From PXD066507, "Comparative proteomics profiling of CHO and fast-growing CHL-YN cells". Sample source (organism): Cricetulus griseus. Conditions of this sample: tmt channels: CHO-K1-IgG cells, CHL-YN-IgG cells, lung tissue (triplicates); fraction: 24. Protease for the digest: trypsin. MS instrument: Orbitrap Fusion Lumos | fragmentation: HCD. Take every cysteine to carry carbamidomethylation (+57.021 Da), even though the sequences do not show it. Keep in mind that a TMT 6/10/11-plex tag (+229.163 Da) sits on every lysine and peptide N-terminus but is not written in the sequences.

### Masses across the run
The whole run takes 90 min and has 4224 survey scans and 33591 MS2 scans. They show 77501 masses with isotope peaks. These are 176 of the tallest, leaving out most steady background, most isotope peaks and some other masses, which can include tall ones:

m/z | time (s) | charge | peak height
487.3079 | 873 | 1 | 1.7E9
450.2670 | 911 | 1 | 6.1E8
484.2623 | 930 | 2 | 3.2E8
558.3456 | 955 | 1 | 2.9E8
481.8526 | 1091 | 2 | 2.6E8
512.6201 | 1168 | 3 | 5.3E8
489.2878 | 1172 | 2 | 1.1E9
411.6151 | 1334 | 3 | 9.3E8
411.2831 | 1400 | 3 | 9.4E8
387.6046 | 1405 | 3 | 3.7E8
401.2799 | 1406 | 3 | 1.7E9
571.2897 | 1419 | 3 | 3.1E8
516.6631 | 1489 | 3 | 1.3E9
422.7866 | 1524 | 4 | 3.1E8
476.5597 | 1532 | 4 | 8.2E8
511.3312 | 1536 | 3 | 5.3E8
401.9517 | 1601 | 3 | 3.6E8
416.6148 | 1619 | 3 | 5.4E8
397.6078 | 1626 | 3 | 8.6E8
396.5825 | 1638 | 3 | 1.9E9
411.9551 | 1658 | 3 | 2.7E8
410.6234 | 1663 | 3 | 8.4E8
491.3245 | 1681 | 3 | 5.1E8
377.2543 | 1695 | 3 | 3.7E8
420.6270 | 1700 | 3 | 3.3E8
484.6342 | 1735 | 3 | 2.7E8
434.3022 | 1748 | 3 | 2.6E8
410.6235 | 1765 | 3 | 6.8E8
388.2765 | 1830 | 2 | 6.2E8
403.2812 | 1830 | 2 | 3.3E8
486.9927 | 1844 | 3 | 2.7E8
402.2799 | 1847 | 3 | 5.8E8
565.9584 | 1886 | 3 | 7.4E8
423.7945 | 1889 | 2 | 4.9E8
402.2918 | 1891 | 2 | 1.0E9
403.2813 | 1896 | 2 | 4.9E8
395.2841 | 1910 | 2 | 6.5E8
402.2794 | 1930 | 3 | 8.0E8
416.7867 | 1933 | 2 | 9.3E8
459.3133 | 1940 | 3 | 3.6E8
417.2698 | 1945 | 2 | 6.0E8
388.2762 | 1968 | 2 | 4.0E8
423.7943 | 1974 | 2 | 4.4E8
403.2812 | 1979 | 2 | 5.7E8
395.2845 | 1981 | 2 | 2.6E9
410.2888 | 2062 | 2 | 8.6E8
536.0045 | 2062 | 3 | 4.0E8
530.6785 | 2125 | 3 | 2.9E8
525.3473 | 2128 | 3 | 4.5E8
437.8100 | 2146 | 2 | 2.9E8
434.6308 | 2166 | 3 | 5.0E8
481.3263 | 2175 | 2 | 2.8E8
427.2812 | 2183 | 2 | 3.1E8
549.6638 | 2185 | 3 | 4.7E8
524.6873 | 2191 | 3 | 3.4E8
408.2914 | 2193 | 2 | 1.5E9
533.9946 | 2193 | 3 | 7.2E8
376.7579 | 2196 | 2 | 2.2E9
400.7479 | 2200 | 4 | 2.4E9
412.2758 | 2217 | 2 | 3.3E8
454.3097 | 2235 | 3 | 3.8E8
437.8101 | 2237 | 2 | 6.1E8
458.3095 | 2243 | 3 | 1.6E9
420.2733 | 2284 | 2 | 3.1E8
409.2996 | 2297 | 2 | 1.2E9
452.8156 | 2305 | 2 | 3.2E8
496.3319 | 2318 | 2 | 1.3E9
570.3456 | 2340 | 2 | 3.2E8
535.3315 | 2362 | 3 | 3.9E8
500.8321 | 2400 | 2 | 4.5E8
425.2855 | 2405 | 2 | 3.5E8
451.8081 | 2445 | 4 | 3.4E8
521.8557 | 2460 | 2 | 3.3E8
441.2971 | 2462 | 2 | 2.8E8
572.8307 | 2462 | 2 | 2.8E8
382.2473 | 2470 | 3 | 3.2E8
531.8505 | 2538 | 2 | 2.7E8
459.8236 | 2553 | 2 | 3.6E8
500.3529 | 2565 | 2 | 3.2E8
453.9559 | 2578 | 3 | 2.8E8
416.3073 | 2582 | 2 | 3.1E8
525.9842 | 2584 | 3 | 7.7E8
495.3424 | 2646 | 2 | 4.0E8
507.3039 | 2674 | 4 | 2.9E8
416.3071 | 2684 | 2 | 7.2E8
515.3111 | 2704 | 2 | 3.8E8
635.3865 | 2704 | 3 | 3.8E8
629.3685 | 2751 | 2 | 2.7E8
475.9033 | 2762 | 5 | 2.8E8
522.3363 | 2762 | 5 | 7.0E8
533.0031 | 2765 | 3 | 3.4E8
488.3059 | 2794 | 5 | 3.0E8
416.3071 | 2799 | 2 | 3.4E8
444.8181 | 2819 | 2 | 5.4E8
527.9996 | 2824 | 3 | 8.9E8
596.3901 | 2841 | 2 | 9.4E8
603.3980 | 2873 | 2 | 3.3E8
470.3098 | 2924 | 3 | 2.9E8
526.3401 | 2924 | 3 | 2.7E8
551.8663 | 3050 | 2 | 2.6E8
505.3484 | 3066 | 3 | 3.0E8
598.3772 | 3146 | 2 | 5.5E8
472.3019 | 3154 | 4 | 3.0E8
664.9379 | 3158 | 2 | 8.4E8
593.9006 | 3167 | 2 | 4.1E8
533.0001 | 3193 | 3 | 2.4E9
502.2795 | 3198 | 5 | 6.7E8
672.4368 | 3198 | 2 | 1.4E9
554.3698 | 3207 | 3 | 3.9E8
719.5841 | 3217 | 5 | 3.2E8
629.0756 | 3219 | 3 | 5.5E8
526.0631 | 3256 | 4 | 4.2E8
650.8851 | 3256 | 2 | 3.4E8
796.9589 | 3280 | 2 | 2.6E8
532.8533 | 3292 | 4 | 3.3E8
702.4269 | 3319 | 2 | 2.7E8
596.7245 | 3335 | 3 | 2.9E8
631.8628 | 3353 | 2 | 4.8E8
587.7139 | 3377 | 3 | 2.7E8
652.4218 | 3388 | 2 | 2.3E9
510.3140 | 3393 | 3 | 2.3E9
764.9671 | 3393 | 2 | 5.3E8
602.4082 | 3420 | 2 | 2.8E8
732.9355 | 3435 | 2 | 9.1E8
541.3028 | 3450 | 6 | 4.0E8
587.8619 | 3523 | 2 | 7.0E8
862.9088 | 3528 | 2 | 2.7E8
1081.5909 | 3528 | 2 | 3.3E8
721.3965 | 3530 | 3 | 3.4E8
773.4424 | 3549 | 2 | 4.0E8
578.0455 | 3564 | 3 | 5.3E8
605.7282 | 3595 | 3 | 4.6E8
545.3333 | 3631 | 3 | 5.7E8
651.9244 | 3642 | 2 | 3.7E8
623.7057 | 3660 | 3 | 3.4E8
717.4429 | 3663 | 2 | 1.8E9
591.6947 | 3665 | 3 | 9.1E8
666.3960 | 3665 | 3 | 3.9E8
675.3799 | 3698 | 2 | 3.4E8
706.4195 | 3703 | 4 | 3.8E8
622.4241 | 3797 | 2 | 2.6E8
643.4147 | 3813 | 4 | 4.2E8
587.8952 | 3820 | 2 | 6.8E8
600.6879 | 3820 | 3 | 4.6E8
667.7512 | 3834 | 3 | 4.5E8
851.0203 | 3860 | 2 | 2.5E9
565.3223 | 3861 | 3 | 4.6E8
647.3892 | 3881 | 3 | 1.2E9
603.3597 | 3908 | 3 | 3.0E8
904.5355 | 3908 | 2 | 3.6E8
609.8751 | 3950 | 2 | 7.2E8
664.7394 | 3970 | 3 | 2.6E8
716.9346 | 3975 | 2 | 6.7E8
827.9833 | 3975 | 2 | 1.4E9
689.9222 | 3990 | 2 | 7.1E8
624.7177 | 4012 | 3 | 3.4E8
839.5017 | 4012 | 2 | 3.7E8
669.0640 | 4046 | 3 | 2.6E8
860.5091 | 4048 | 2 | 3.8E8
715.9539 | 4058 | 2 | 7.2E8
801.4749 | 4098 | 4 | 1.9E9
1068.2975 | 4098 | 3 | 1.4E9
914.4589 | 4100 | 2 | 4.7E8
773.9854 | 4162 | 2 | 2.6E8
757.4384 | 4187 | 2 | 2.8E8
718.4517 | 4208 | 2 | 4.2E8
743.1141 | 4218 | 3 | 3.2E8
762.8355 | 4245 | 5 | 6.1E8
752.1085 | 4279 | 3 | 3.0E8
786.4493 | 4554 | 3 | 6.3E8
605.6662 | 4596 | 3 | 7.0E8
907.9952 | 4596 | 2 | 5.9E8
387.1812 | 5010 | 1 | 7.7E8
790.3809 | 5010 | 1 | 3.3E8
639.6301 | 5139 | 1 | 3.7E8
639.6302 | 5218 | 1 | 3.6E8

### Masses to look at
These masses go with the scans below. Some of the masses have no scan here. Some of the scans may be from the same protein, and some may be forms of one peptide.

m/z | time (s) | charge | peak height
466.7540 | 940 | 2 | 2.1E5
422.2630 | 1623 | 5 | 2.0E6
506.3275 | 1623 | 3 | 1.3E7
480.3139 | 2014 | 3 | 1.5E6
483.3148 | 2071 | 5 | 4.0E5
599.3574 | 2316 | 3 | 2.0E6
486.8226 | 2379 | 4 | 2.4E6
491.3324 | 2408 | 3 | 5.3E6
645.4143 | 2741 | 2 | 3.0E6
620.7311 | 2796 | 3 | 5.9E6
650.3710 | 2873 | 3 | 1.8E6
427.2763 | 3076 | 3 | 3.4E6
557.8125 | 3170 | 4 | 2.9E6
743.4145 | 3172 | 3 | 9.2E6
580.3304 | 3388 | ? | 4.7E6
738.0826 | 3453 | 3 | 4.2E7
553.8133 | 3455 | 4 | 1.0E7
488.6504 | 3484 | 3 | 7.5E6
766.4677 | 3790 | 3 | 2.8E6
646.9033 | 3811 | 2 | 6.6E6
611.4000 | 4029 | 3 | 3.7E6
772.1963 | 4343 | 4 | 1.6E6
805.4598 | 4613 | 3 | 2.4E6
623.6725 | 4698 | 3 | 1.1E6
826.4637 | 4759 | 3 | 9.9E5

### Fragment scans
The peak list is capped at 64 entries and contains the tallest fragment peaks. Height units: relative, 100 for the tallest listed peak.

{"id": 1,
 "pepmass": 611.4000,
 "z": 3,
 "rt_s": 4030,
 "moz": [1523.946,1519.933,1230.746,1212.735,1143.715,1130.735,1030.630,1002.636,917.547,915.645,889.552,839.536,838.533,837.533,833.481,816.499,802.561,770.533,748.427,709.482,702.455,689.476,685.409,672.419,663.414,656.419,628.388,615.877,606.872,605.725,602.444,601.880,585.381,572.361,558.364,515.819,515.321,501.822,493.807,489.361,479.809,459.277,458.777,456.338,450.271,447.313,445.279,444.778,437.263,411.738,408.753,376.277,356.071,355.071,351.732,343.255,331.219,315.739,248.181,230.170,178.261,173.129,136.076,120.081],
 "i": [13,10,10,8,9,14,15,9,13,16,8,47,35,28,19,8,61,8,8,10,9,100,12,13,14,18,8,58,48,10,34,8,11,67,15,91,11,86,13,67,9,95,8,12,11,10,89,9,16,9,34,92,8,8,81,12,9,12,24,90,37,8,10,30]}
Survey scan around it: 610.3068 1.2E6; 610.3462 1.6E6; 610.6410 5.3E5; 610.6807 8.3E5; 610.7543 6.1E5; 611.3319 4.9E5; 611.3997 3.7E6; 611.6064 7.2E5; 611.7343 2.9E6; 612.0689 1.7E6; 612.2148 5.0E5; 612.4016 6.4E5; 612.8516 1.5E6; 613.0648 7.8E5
Assignments: y1 +K (376.277), y2 +L (489.361), y3 +L (602.444), y4 +S (689.476), y5 +L (802.561), y6 +L (915.645), y8 +NT (1130.735), b2 +KD (702.455), b2 2+ (351.732), b3 +N (816.499), b3 2+ (408.753), b4 +T (917.547), b4 2+ (459.277), b5 +L (1030.630), b5 2+ (515.819), b6 +L (1143.715), b6 2+ (572.361), b7 +S (1230.746), b7 2+ (615.877), b8 2+ +L (672.419), b4-H2O 2+ (450.271), b7-H2O (1212.735), b7-H2O 2+ (606.872), b8-H2O 2+ (663.414), a4 (889.552), a5 (1002.636), prec-NH3 3+ (605.725), tag ion (230.170)
Match: KDNTLLSLLK, near certain

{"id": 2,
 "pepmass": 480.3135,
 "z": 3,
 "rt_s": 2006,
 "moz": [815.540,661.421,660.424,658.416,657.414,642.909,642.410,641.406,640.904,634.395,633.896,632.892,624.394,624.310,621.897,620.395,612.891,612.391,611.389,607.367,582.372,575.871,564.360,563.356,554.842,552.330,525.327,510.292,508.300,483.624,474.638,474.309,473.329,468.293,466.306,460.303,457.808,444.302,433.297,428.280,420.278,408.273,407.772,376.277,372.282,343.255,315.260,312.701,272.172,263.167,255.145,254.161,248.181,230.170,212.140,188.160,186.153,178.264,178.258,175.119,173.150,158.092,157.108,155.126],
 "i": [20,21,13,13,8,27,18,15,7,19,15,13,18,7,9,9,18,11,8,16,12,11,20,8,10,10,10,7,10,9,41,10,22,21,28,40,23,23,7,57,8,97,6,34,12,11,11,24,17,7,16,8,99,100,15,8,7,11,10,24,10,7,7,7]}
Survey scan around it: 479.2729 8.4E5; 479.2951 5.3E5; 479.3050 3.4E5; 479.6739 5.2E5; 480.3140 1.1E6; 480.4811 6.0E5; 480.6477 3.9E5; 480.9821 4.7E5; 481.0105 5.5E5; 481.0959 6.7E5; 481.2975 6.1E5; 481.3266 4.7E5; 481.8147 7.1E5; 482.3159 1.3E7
Assignments: y1 +R (175.119), y2 +P (272.172), y4 +PR (525.327), y4 2+ (263.167), y5 +V (624.394), y5 2+ (312.701), b1 +I (343.255), b3 +KD (815.540), b3 2+ (408.273), b4 2+ +V (457.808), y1-H2O (157.108), y1-NH3 (158.092), y2-H2O (254.161), y2-NH3 (255.145), y4-NH3 (508.300), y5-NH3 (607.367), b6-NH3 2+ (575.871), a1 (315.260), prec-H2O 3+ (474.309), prec-NH3 3+ (474.638), tag ion (230.170)
Match: IKDVPRPR, near certain

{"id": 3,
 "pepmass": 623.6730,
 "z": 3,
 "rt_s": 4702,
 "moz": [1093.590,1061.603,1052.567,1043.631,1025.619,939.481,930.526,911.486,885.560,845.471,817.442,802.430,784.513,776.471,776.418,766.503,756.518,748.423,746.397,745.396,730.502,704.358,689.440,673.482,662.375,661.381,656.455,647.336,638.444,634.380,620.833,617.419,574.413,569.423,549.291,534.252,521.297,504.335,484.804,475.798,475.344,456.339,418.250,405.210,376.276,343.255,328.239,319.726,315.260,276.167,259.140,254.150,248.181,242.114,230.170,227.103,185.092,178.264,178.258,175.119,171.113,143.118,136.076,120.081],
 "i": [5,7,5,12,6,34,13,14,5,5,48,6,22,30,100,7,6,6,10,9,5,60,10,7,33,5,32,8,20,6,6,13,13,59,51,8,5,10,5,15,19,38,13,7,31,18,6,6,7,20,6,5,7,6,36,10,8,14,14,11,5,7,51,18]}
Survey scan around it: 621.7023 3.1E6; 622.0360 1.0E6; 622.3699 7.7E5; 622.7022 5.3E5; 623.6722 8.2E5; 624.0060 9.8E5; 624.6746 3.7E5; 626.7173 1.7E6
Assignments: y1 +R (175.119), y2 +T (276.167), y3 +E (405.210), y4 +E (534.252), y5 +L (647.336), y6 +G (704.358), y7 +L (817.442), y8 +L (930.526), y9 +Y (1093.590), b2 +ST (418.250), b3 +M (549.291), b4 +I (662.375), b5 +N (776.418), b6 +Y (939.481), b7 +L (1052.567), y2-NH3 (259.140), a3 (521.297), a4 (634.380), a5 (748.423), a6 (911.486), int LG-CO (143.118), int LG (171.113), Y immonium (136.076), tag ion (230.170)
Match: STMINYLLGLEETR, near certain

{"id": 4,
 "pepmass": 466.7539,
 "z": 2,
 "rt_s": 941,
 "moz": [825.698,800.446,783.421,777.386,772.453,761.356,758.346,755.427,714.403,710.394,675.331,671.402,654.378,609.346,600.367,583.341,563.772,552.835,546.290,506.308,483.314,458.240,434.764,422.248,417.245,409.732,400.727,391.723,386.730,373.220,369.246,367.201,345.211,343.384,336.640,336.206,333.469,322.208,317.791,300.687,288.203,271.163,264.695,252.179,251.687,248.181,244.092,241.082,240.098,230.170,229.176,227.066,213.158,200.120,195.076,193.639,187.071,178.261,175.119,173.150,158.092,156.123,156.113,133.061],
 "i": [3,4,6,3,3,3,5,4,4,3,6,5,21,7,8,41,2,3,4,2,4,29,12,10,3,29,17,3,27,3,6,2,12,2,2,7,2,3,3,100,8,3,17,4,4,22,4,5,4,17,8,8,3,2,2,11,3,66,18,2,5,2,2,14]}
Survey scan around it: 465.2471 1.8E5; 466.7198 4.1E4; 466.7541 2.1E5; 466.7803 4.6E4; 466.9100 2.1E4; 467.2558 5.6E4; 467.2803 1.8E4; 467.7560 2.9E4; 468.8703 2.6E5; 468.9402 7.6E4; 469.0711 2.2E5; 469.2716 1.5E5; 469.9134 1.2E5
Assignments: no assignments
Match: none found

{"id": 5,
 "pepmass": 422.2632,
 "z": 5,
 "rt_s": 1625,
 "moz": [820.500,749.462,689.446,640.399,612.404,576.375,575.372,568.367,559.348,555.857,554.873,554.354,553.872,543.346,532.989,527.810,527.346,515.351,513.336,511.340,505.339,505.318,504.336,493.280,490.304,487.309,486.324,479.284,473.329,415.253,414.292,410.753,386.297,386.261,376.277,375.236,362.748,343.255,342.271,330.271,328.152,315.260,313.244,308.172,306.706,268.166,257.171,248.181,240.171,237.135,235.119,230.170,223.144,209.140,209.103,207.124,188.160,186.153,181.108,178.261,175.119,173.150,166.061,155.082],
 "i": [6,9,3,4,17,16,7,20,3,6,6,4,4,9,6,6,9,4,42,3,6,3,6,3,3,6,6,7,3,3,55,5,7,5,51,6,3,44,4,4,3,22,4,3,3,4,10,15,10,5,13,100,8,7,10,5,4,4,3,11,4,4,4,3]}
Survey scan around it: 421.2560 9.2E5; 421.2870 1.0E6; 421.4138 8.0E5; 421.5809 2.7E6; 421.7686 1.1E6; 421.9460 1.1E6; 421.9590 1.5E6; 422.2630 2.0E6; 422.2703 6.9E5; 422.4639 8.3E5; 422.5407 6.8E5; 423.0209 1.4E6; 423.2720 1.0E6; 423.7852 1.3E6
Assignments: y1 +K (376.277), y2 +H (513.336), y2 2+ (257.171), y3 +V (612.404), y3 2+ (306.706), y4 +H (749.462), y4 2+ (375.236), y5 +A (820.500), y5 2+ (410.753), y6 2+ +H (479.284), y7 2+ +P (527.810), y9 3+ +GK (490.304), y11 3+ +GA (532.989), b1 +I (343.255), b2 +A (414.292), b3 +P (511.340), b4 +G (568.367), b7 2+ +AGK (527.346), a1 (315.260), a2 (386.297), int PG (155.082), int HA-CO (181.108), int PH-CO (207.124), int HA (209.103), int HV-CO (209.140), int PH (235.119), int HV (237.135), int AHV (308.172), int AGK (486.324), int GAGK (543.346), int PGAGK (640.399), tag ion (230.170)
Match: IAPGAGKPHAHVHK, near certain

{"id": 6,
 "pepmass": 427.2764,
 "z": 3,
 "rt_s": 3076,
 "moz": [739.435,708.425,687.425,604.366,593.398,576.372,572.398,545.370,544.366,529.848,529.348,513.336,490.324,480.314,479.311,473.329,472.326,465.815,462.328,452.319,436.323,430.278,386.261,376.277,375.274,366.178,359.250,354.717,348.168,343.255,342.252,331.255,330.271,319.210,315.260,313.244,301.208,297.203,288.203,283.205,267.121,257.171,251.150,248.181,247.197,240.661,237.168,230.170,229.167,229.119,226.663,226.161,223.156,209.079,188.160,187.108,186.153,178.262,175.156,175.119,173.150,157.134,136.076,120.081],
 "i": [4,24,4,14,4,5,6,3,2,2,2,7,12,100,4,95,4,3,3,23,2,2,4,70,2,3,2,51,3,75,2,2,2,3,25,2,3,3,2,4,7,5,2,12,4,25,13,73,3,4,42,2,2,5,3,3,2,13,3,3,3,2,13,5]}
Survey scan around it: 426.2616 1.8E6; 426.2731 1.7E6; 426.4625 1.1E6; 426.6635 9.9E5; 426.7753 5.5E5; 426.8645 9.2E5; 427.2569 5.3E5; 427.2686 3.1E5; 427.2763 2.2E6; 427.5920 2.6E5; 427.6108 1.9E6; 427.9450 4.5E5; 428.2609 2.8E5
Assignments: y1 +K (376.277), y2 +P (473.329), y2 2+ (237.168), y3 +V (572.398), y4 +D (687.425), b1 +L (343.255), b2 +H (480.314), b2 2+ (240.661), b3 +I (593.398), b3 2+ (297.203), b4 +D (708.425), b4 2+ (354.717), y1-NH3 (359.250), a1 (315.260), a2 (452.319), int HI-CO (223.156), int ID (229.119), int HI (251.150), int HID (366.178), tag ion (230.170)
Match: LHIDVPK, near certain

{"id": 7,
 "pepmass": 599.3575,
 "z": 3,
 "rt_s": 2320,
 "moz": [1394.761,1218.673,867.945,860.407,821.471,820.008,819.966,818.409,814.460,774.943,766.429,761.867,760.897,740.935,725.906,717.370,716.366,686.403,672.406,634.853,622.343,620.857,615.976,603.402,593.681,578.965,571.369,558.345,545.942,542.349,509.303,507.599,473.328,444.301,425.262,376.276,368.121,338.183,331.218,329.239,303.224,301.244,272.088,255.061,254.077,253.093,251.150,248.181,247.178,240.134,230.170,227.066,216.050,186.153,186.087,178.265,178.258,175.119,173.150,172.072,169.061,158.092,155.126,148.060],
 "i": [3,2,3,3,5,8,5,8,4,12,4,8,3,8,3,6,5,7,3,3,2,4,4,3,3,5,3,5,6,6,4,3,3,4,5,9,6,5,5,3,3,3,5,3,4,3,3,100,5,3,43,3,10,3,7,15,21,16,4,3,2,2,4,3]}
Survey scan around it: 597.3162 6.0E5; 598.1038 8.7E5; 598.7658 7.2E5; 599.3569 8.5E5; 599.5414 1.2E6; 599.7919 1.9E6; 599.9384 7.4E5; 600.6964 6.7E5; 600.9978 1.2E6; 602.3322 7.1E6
Assignments: no assignments
Match: unassigned

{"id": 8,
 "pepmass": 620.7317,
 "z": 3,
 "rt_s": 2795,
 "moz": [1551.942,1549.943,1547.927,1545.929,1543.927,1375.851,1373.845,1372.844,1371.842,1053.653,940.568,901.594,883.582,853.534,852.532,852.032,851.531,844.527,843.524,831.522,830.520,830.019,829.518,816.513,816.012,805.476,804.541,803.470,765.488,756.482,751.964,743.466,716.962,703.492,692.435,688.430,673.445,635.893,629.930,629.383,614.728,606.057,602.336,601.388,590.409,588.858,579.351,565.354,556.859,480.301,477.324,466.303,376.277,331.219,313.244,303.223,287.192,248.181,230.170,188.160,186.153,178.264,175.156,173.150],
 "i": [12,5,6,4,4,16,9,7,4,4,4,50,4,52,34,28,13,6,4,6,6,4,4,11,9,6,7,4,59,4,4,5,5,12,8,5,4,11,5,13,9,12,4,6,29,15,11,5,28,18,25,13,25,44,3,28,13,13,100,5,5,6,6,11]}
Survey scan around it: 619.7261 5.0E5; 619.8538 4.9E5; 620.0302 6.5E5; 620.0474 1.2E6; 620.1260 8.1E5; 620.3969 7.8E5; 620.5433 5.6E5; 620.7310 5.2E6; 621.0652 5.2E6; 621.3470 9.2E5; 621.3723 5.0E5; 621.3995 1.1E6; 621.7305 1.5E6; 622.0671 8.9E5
Assignments: y1 +K (376.277), y2 +T (477.324), y3 +L (590.409), y4 +I (703.492), y5 +T (804.541), y6 +P (901.594), y7 2+ +K (629.930), y8 2+ +S (673.445), y9 2+ +S (716.962), y10 2+ +P (765.488), b1 +T (331.219), b4 +PSS (602.336), b5 2+ +K (480.301), b7 2+ +PT (579.351), b8 2+ +I (635.893), b9 2+ +L (692.435), y3-NH3 2+ (287.192), y6-H2O (883.582), y10-H2O 2+ (756.482), a1 (303.223), prec-H2O 3+ (614.728), int PSSK (629.383), tag ion (230.170)
Match: TPSSKPTILTK, near certain

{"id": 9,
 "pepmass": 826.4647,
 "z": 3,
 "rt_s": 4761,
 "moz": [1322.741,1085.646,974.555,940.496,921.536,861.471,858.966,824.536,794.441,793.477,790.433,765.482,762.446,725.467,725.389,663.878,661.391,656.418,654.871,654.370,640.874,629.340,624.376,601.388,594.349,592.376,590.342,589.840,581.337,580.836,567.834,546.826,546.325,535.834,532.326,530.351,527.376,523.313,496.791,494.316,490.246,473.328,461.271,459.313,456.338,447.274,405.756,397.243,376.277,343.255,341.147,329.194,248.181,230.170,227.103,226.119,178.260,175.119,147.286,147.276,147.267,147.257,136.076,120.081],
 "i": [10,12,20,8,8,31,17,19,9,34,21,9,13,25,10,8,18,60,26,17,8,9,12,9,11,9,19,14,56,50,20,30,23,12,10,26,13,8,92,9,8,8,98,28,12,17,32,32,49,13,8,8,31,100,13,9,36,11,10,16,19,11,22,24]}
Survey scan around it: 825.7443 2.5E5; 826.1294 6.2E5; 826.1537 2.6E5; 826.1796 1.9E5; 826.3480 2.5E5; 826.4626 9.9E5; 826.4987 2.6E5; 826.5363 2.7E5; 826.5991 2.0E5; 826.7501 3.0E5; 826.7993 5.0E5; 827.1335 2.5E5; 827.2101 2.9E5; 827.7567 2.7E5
Assignments: y1 +K (376.277), y2 +M(+15.99) (523.313), y3 +A (594.349), y4 +M (725.389), b1 +L (343.255), b2 +L (456.338), b3 +A (527.376), b4 +E (656.418), b5 +H (793.477), b5 2+ (397.243), b6 +Q (921.536), b6 2+ (461.271), b7 2+ +A (496.791), b8 2+ +V (546.325), b9 2+ +S (589.840), y2-CH4SO (459.313), y3-CH4SO (530.351), y4-CH4SO (661.391), y5-CH4SO (790.433), y6-CH4SO (861.471), b7-H2O (974.555), b9-H2O 2+ (580.836), b10-H2O 2+ (654.370), a5 (765.482), F immonium (120.081), tag ion (230.170), b8 2+ iso1 (546.826), b9-H2O 2+ iso1 (581.337), b9 2+ iso1 (590.342), b10-H2O 2+ iso1 (654.871)
Match: LLAEHQAVSFLLAEMAM(+15.99)K via the M+1 peak, near certain

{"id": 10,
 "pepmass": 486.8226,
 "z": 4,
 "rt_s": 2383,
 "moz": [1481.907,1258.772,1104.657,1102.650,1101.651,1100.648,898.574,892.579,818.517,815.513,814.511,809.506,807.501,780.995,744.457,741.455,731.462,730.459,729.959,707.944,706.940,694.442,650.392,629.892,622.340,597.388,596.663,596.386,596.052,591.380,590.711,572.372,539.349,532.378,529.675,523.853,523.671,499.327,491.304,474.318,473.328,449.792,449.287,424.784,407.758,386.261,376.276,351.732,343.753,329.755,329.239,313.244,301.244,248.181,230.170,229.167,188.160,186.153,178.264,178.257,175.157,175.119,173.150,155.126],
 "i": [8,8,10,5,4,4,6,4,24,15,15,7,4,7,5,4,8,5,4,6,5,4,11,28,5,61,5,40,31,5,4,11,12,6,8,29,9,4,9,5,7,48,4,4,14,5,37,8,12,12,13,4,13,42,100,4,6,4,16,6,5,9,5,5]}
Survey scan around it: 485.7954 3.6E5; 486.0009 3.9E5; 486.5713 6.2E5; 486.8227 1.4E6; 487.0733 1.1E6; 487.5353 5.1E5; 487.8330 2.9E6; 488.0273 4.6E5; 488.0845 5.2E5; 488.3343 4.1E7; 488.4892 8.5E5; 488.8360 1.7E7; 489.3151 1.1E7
Assignments: y1 +K (376.276), y2 +D (491.304), y3 2+ +K (424.784), y4 2+ +V (474.318), y5 2+ +V (523.853), y7 +PD (1258.772), y7 2+ (629.892), y8 3+ +K (539.349), b1 +V (329.239), b2 2+ +K (343.753), b4 +PD (898.574), b4 2+ (449.792), b5 2+ +V (499.327), b8 3+ +VKD (523.671), a1 (301.244), tag ion (230.170)
Match: VKPDVVKDK, near certain

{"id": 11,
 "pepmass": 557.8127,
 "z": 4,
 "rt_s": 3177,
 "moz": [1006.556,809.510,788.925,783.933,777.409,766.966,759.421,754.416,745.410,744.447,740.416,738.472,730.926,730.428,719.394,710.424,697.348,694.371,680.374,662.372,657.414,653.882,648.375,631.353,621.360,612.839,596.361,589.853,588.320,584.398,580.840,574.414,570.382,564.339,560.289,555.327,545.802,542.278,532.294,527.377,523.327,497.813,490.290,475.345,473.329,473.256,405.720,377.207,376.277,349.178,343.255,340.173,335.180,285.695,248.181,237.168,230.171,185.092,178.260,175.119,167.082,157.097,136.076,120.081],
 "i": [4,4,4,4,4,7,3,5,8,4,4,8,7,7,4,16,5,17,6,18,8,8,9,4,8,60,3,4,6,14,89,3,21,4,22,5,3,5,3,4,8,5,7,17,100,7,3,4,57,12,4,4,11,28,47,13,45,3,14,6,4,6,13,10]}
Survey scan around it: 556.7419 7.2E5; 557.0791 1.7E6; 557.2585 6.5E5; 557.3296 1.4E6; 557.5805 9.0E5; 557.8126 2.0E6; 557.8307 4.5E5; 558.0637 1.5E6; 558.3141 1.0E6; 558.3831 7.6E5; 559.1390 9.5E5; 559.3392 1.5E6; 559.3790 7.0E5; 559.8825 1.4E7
Assignments: y1 +K (376.277), y2 +P (473.329), y2 2+ (237.168), y3 +P (570.382), y3 2+ (285.695), y4 +S (657.414), y5 +S (744.447), b1 +M(+15.99) (377.207), b2 +L (490.290), b4 2+ +FK (497.813), b5 2+ +D (555.327), b6 2+ +D (612.839), b7 2+ +Y (694.371), b9-H2O 2+ (777.409), int PS-CO (157.097), int PS-H2O (167.082), int PS (185.092), int KDD (588.320), F immonium (120.081), Y immonium (136.076), tag ion (230.171)
Match: M(+15.99)LFKDDYPSSPPK, near certain

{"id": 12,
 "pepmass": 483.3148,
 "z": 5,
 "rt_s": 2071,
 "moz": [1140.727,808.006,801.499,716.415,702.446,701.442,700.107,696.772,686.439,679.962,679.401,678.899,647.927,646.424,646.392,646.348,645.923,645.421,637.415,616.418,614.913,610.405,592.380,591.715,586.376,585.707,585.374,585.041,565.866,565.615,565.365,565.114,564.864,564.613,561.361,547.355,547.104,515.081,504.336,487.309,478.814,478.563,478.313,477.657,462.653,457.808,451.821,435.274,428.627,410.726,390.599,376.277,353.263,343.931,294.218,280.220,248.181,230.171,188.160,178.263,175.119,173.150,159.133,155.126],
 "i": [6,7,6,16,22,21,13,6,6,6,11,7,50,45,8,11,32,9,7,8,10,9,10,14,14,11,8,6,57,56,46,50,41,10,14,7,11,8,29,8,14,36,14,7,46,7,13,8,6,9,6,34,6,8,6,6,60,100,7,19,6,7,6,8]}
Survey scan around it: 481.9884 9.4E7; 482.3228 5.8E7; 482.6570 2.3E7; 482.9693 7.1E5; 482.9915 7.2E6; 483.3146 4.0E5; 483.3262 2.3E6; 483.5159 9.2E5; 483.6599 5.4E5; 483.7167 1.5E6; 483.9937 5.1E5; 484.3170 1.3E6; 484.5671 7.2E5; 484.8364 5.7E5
Assignments: no assignments
Match: not identified

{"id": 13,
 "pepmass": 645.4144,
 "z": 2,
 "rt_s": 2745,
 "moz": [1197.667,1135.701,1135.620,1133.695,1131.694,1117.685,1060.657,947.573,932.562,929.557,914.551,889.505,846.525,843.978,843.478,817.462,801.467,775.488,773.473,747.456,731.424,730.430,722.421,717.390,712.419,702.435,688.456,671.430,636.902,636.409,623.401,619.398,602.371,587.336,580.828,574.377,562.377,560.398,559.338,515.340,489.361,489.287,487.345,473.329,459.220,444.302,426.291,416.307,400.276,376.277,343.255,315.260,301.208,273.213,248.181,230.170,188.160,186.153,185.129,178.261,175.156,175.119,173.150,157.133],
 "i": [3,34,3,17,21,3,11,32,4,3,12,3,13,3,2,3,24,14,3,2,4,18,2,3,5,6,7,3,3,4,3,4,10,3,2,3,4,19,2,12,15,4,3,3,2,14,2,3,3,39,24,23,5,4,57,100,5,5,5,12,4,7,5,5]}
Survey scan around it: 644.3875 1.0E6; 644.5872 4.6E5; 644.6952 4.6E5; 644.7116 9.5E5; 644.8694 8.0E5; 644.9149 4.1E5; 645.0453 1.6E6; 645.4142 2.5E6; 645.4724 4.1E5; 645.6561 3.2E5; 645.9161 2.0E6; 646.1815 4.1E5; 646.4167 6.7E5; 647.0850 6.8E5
Assignments: y1 +K (376.277), y2 +L (489.361), y3 +A (560.398), y4 +Q (688.456), y5 +S (775.488), y6 +A (846.525), y7 +T (947.573), b1 +I (343.255), b2 +T (444.302), b3 +A (515.340), b4 +S (602.371), b5 +Q (730.430), b6 +A (801.467), b7 +L (914.551), y4-NH3 (671.430), y7-H2O (929.557), b2-H2O (426.291), b5-H2O (712.419), a1 (315.260), a2 (416.307), a3 (487.345), a4 (574.377), a5 (702.435), a6 (773.473), prec-H2O 2+ (636.409), prec-NH3 2+ (636.902), int AL-CO (157.133), int AL (185.129), tag ion (230.170)
Match: ITASQALK, near certain

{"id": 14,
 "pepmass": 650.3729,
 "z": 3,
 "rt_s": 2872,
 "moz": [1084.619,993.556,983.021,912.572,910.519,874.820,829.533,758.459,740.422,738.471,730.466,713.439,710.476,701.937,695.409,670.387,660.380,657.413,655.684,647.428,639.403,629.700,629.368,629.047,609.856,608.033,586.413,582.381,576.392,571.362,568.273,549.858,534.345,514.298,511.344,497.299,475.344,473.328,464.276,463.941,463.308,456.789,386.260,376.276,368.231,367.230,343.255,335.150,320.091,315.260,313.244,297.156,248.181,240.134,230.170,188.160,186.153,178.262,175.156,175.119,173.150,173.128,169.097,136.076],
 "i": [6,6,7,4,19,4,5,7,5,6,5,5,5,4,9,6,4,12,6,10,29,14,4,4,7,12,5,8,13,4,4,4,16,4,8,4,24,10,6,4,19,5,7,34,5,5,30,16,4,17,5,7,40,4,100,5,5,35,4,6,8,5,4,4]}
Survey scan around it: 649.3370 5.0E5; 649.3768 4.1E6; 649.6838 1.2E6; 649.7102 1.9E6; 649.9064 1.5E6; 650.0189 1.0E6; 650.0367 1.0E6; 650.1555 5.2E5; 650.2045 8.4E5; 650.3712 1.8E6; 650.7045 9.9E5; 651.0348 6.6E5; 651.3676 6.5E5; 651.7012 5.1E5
Assignments: no assignments
Match: not identified

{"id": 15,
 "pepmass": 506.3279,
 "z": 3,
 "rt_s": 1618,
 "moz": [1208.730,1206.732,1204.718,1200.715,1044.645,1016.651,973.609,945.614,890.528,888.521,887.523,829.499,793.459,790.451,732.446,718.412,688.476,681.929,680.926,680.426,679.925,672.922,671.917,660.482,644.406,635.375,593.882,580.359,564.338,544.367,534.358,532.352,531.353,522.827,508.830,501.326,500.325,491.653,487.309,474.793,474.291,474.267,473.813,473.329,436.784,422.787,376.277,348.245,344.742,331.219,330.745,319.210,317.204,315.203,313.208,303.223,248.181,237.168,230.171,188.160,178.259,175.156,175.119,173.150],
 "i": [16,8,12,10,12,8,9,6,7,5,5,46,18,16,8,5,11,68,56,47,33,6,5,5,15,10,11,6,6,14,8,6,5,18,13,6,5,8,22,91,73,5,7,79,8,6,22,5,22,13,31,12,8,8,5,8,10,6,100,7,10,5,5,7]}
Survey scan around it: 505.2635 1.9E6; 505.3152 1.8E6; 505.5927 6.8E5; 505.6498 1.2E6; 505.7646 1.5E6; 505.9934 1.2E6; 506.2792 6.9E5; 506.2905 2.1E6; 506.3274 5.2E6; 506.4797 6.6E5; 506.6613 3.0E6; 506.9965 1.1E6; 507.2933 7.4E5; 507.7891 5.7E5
Assignments: y1 +K (376.277), y2 +P (473.329), y2 2+ (237.168), y3 +A (544.367), y5 +ST (732.446), y6 +P (829.499), y7 2+ +K (593.882), b1 +T (331.219), b2 +K (688.476), b2 2+ (344.742), b4 2+ +PS (436.784), b5 +T (973.609), b5 2+ (487.309), b6 +A (1044.645), b6 2+ (522.827), a1 (303.223), a2 (660.482), a5 (945.614), a6 (1016.651), prec-H2O 3+ (500.325), tag ion (230.171)
Match: TKPSTAPK, near certain

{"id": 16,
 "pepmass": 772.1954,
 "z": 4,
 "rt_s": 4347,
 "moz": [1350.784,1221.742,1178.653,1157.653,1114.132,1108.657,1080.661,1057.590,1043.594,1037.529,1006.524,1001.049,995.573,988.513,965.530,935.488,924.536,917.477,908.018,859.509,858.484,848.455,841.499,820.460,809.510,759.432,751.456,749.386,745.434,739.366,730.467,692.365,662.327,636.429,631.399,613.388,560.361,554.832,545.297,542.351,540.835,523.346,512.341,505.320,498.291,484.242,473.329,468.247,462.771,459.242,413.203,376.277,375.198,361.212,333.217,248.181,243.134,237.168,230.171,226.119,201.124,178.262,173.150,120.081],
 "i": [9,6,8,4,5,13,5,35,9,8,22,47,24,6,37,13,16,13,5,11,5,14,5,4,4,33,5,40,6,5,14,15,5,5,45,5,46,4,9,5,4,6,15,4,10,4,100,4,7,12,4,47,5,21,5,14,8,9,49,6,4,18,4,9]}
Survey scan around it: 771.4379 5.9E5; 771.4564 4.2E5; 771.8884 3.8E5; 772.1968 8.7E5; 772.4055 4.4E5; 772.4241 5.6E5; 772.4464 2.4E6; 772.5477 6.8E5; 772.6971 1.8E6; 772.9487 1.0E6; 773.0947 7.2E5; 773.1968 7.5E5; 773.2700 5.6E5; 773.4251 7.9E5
Assignments: y1 +K (376.277), y2 +P (473.329), y2 2+ (237.168), y3 +S (560.361), y4 +A (631.399), y5 +V (730.467), y6 +E (859.509), b1 +M (361.212), b3 +PS (545.297), b4 +F (692.365), b5 +G (749.386), b6 +V (848.455), b7 +S (935.488), b8 +A (1006.524), b11 2+ +PGK (759.432), b13 2+ +PT (858.484), b14 2+ +V (908.018), b15 2+ +D (965.530), b16 2+ +A (1001.049), b17 2+ +L (1057.590), b18 2+ +L (1114.132), b19 2+ +E (1178.653), y3-H2O (542.351), y4-H2O (613.388), y6-H2O (841.499), b7-H2O (917.477), b8-H2O (988.513), a1 (333.217), a6 (820.460), int TV (201.124), int APG (226.119), int LE (243.134), int PTVD (413.203), int PTVDA (484.242), int PGK (512.341), int PGKPTV (809.510), F immonium (120.081), tag ion (230.171)
Match: MPSFGVSAPGKPTVDALLEVASPK, likely

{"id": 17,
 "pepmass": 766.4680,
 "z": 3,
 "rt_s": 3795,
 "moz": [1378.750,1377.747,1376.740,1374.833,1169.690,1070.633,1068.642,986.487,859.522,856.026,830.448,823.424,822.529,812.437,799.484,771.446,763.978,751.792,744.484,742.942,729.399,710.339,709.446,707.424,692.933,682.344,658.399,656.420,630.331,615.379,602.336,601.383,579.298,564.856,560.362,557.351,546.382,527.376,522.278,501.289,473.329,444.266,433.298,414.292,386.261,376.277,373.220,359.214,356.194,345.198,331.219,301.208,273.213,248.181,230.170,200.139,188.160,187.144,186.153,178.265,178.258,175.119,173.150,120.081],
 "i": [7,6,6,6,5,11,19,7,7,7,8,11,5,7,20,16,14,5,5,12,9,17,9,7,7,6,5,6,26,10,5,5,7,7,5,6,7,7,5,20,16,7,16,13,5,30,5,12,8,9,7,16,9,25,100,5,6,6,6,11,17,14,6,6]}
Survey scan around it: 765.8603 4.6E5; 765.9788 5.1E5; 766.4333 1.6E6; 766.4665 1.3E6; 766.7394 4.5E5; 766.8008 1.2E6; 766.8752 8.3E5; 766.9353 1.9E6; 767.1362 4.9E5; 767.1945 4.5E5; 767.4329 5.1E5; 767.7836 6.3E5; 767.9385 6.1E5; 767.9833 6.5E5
Assignments: y1 +R (175.119), y3 +PT (373.220), y10 (1068.642), y11 +T (1169.690), y12 2+ +K (763.978), b1 +A (301.208), b2 +L (414.292), b3 +L (527.376), b4 +E (656.420), b5 +D (771.446), b6 2+ +K (564.856), b7 2+ +T (615.379), b9 2+ +PS (707.424), b10 2+ +A (742.942), b11 2+ +L (799.484), b12 2+ +I (856.026), y3-NH3 (356.194), a1 (273.213), int EDK (602.336), tag ion (230.170)
Match: ALLEDKTPSALILTPTR, near certain

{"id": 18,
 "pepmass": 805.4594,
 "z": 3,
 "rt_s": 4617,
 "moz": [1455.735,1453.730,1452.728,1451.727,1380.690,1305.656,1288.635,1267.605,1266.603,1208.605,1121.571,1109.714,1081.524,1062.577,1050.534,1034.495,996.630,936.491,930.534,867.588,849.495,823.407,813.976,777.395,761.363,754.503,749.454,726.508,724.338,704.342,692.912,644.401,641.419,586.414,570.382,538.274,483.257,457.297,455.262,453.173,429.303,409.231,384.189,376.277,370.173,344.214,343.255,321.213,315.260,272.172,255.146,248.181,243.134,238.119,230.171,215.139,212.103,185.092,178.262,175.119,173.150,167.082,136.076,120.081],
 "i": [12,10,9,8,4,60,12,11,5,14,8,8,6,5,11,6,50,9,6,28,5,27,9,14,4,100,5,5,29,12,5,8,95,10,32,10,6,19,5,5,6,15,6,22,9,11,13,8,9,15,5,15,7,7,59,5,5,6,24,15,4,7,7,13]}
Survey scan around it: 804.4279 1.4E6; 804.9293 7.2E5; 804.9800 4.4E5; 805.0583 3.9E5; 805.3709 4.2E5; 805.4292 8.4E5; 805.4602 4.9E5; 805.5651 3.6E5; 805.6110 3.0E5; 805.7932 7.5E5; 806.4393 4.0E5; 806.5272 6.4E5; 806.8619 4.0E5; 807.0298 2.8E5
Assignments: y1 +R (175.119), y2 +P (272.172), y3 +H (409.231), y4 +E (538.274), y6 +GE (724.338), y7 +V (823.407), y8 +L (936.491), y9 +N (1050.534), y10 +A (1121.571), y11 +S (1208.605), y12 +P (1305.656), b1 +N (344.214), b2 +I (457.297), b3 +L (570.382), b4 +A (641.419), b5 +L (754.503), b6 +I (867.588), b7 +E (996.630), b8 +L (1109.714), y2-NH3 (255.146), y12-NH3 (1288.635), a2 (429.303), a5 (726.508), int PS-H2O (167.082), int PS (185.092), int IE-CO (215.139), int IE (243.134), int PSAN (370.173), int GEEH (453.173), int PSANL (483.257), tag ion (230.171)
Match: NILALIELPSANLVGEEHPR, near certain

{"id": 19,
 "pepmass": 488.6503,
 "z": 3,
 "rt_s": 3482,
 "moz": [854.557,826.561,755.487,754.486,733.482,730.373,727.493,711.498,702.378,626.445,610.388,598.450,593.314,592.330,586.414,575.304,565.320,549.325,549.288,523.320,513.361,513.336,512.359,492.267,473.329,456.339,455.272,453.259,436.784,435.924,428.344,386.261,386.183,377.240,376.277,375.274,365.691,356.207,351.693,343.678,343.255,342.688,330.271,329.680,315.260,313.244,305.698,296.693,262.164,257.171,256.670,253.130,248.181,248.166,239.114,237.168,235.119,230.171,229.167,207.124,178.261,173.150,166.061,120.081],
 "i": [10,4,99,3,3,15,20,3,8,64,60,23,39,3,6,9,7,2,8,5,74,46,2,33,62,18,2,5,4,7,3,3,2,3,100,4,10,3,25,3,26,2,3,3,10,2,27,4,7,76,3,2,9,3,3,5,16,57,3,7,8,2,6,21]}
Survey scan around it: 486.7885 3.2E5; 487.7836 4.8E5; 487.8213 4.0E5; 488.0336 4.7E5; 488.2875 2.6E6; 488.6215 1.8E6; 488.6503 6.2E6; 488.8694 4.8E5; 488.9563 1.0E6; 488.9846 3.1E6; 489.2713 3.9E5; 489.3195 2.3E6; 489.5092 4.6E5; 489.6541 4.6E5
Assignments: y1 +K (376.277), y2 +H (513.336), y2 2+ (257.171), y3 +P (610.388), y3 2+ (305.698), b1 +L (343.255), b2 +I (456.339), b3 +G (513.361), b4 +I (626.445), b5 +E (755.487), b6 +V (854.557), a1 (315.260), a2 (428.344), a4 (598.450), a5 (727.493), a6 (826.561), int PH-CO (207.124), int PH (235.119), tag ion (230.171)
Match: LIGIEVPHK, near certain

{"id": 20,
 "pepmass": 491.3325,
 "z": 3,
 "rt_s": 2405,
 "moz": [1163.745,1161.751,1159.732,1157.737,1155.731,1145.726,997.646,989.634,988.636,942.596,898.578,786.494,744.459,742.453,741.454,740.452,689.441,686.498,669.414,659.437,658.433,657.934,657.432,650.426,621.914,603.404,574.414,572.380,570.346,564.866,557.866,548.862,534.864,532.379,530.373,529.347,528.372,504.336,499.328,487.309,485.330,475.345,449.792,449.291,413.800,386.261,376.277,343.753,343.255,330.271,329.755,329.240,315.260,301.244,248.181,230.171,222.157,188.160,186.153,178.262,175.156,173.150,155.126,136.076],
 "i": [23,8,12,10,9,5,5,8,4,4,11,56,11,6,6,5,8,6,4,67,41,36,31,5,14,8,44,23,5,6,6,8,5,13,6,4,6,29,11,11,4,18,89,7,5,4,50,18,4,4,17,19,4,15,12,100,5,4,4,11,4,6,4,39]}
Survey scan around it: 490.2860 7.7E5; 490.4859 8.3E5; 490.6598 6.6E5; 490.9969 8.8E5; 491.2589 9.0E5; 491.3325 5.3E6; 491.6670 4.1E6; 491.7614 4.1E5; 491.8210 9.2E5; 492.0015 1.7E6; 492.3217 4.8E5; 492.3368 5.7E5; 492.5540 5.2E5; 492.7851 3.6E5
Against scan 10, this peptide measures about 472.29 Da lighter. Recurring here: that scan's b1, b2 2+, b4, b4 2+, b5 2+ and y1. Moved by the same mass: that scan's y7 to 786.494 (y5 here).
Assignments: y1 +K (376.277), y2 +V (475.345), y3 +V (574.414), y4 +D (689.441), y5 +P (786.494), y6 2+ +K (572.380), b1 +V (329.240), b2 +K (686.498), b2 2+ (343.753), b4 +PD (898.578), b4 2+ (449.792), b5 +V (997.646), b5 2+ (499.328), b6 2+ +V (548.862), a1 (301.244), prec-H2O 3+ (485.330), int KPD (570.346), int KPDV (669.414), tag ion (230.171)
Match: VKPDVVK, near certain

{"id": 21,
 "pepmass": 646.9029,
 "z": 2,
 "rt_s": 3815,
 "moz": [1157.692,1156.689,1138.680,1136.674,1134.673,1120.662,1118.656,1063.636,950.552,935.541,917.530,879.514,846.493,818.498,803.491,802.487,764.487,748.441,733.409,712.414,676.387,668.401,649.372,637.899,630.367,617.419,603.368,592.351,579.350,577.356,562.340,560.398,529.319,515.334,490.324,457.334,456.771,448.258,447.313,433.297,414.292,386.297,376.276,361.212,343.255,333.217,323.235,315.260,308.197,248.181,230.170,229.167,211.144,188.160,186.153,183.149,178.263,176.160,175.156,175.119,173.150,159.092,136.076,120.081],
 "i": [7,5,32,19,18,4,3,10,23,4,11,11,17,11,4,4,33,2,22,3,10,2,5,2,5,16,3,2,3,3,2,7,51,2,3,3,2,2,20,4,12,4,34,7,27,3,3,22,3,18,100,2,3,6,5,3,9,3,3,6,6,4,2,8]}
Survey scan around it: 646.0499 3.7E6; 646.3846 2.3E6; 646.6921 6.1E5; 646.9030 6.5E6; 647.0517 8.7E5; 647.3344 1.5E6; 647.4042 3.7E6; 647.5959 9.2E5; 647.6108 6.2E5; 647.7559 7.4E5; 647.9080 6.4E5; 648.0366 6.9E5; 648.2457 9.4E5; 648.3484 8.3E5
Assignments: y1 +K (376.276), y2 +A (447.313), y3 +L (560.398), y4 +G (617.419), y5 +F (764.487), y6 +D (879.514), y7 +A (950.552), b1 +L (343.255), b2 +A (414.292), b3 +D (529.319), b4 +F (676.387), b5 +G (733.409), b6 +L (846.493), b7 +A (917.530), a1 (315.260), a2 (386.297), a6 (818.498), prec-H2O 2+ (637.899), F immonium (120.081), tag ion (230.170)
Match: LADFGLAK, very likely or IADFGLAK, long shot
Mass alone cannot separate the I and L versions.

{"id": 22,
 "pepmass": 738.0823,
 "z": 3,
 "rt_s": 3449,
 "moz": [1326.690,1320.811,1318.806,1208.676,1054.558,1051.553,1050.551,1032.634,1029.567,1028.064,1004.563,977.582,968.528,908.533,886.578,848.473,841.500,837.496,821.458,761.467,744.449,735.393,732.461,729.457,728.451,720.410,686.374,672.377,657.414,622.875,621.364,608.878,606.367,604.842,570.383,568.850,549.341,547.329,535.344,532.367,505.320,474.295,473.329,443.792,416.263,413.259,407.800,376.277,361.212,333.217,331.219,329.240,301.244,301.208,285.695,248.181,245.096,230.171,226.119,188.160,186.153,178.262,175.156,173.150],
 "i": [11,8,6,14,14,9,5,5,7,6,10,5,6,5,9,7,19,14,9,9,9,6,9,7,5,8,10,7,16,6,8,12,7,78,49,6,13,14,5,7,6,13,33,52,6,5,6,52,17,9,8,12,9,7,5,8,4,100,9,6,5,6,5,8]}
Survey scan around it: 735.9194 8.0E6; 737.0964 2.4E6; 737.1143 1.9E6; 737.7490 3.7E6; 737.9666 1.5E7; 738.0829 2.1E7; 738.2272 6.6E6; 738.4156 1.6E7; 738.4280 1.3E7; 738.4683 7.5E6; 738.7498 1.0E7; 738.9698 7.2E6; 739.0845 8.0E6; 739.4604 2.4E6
Compared with scan 11, this peptide measures about 16.00 Da lighter. The peaks in common include scan 11's y1, y2, y3, y3 2+, y4 and y5. Shifted by that mass, divided by the ion's charge: that scan's b1 to 361.212, b2 to 474.295, b5 2+ to 547.329, b6 2+ to 604.842, b7 2+ to 686.374.
Assignments: y1 +K (376.277), y2 +P (473.329), y3 +P (570.383), y3 2+ (285.695), y4 +S (657.414), y5 +S (744.449), y6 +P (841.500), y7 +Y (1004.563), b1 +M (361.212), b2 +L (474.295), b3 +F (621.364), b5 2+ +KD (547.329), b6 +D (1208.676), b6 2+ (604.842), b7 2+ +Y (686.374), a1 (333.217), int FKDD (735.393), tag ion (230.171)
Match: MLFKDDYPSSPPK, near certain

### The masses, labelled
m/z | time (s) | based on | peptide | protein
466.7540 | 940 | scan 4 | unlabelled | -
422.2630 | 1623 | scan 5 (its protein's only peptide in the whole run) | IAPGAGKPHAHVHK | Inpp5a (rests on one peptide)
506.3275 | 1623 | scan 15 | TKPSTAPK | Ndufaf4
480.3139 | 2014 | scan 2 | IKDVPRPR | Fdxr
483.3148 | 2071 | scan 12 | unlabelled | -
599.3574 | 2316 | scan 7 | unlabelled | -
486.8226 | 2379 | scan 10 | VKPDVVKDK | RRP15-like protein (G3GRE9)
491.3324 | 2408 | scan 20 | VKPDVVK | RRP15-like protein (G3GRE9)
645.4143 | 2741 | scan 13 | ITASQALK | Cdk7
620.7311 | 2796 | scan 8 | TPSSKPTILTK | RRP15-like protein (G3GRE9)
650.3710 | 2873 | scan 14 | unlabelled | -
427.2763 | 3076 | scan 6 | LHIDVPK | Mrps10
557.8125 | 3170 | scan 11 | M(+15.99)LFKDDYPSSPPK | Ube2i
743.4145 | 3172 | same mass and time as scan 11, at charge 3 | M(+15.99)LFKDDYPSSPPK | Ube2i
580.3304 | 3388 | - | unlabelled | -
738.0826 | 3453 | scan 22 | MLFKDDYPSSPPK | Ube2i
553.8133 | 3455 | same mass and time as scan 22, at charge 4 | MLFKDDYPSSPPK | Ube2i
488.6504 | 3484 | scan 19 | LIGIEVPHK | Sarcalumenin (G3HS78)
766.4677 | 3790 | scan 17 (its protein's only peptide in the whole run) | ALLEDKTPSALILTPTR | Ddx59 (rests on one peptide)
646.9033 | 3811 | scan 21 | LADFGLAK | Cdk7
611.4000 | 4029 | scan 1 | KDNTLLSLLK | Ndufaf4
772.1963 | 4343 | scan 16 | MPSFGVSAPGKPTVDALLEVASPK (uncertain) | -
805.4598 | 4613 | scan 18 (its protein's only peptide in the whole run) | NILALIELPSANLVGEEHPR | Smg1 (rests on one peptide)
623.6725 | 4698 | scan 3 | STMINYLLGLEETR | Sarcalumenin (G3HS78)
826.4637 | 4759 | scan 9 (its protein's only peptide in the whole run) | LLAEHQAVSFLLAEMAM(+15.99)K via the M+1 peak | Acadm (rests on one peptide)

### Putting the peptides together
- Scans 1 and 15: 2 peptides of NADH dehydrogenase [ubiquinone] 1 alpha subcomplex assembly factor 4 (Ndufaf4, A0A3L7I490). These scans cover residues 25-32 and 57-66 of its 174 residues.
- Scans 3 and 19: 2 peptides of Sarcalumenin (I79_013704, G3HS78). These scans cover residues 569-582 and 635-643 of its 935 residues.
- Scans 8, 10 and 20: 3 peptides of RRP15-like protein (I79_000094, G3GRE9). These scans cover residues 206-216 and 250-258 of its 380 residues.
- Scans 13 and 21: 2 peptides of Cyclin-dependent kinase 7 (Cdk7, A0A9J7FDV1). These scans cover residues 153-160 and 284-291 of its 356 residues.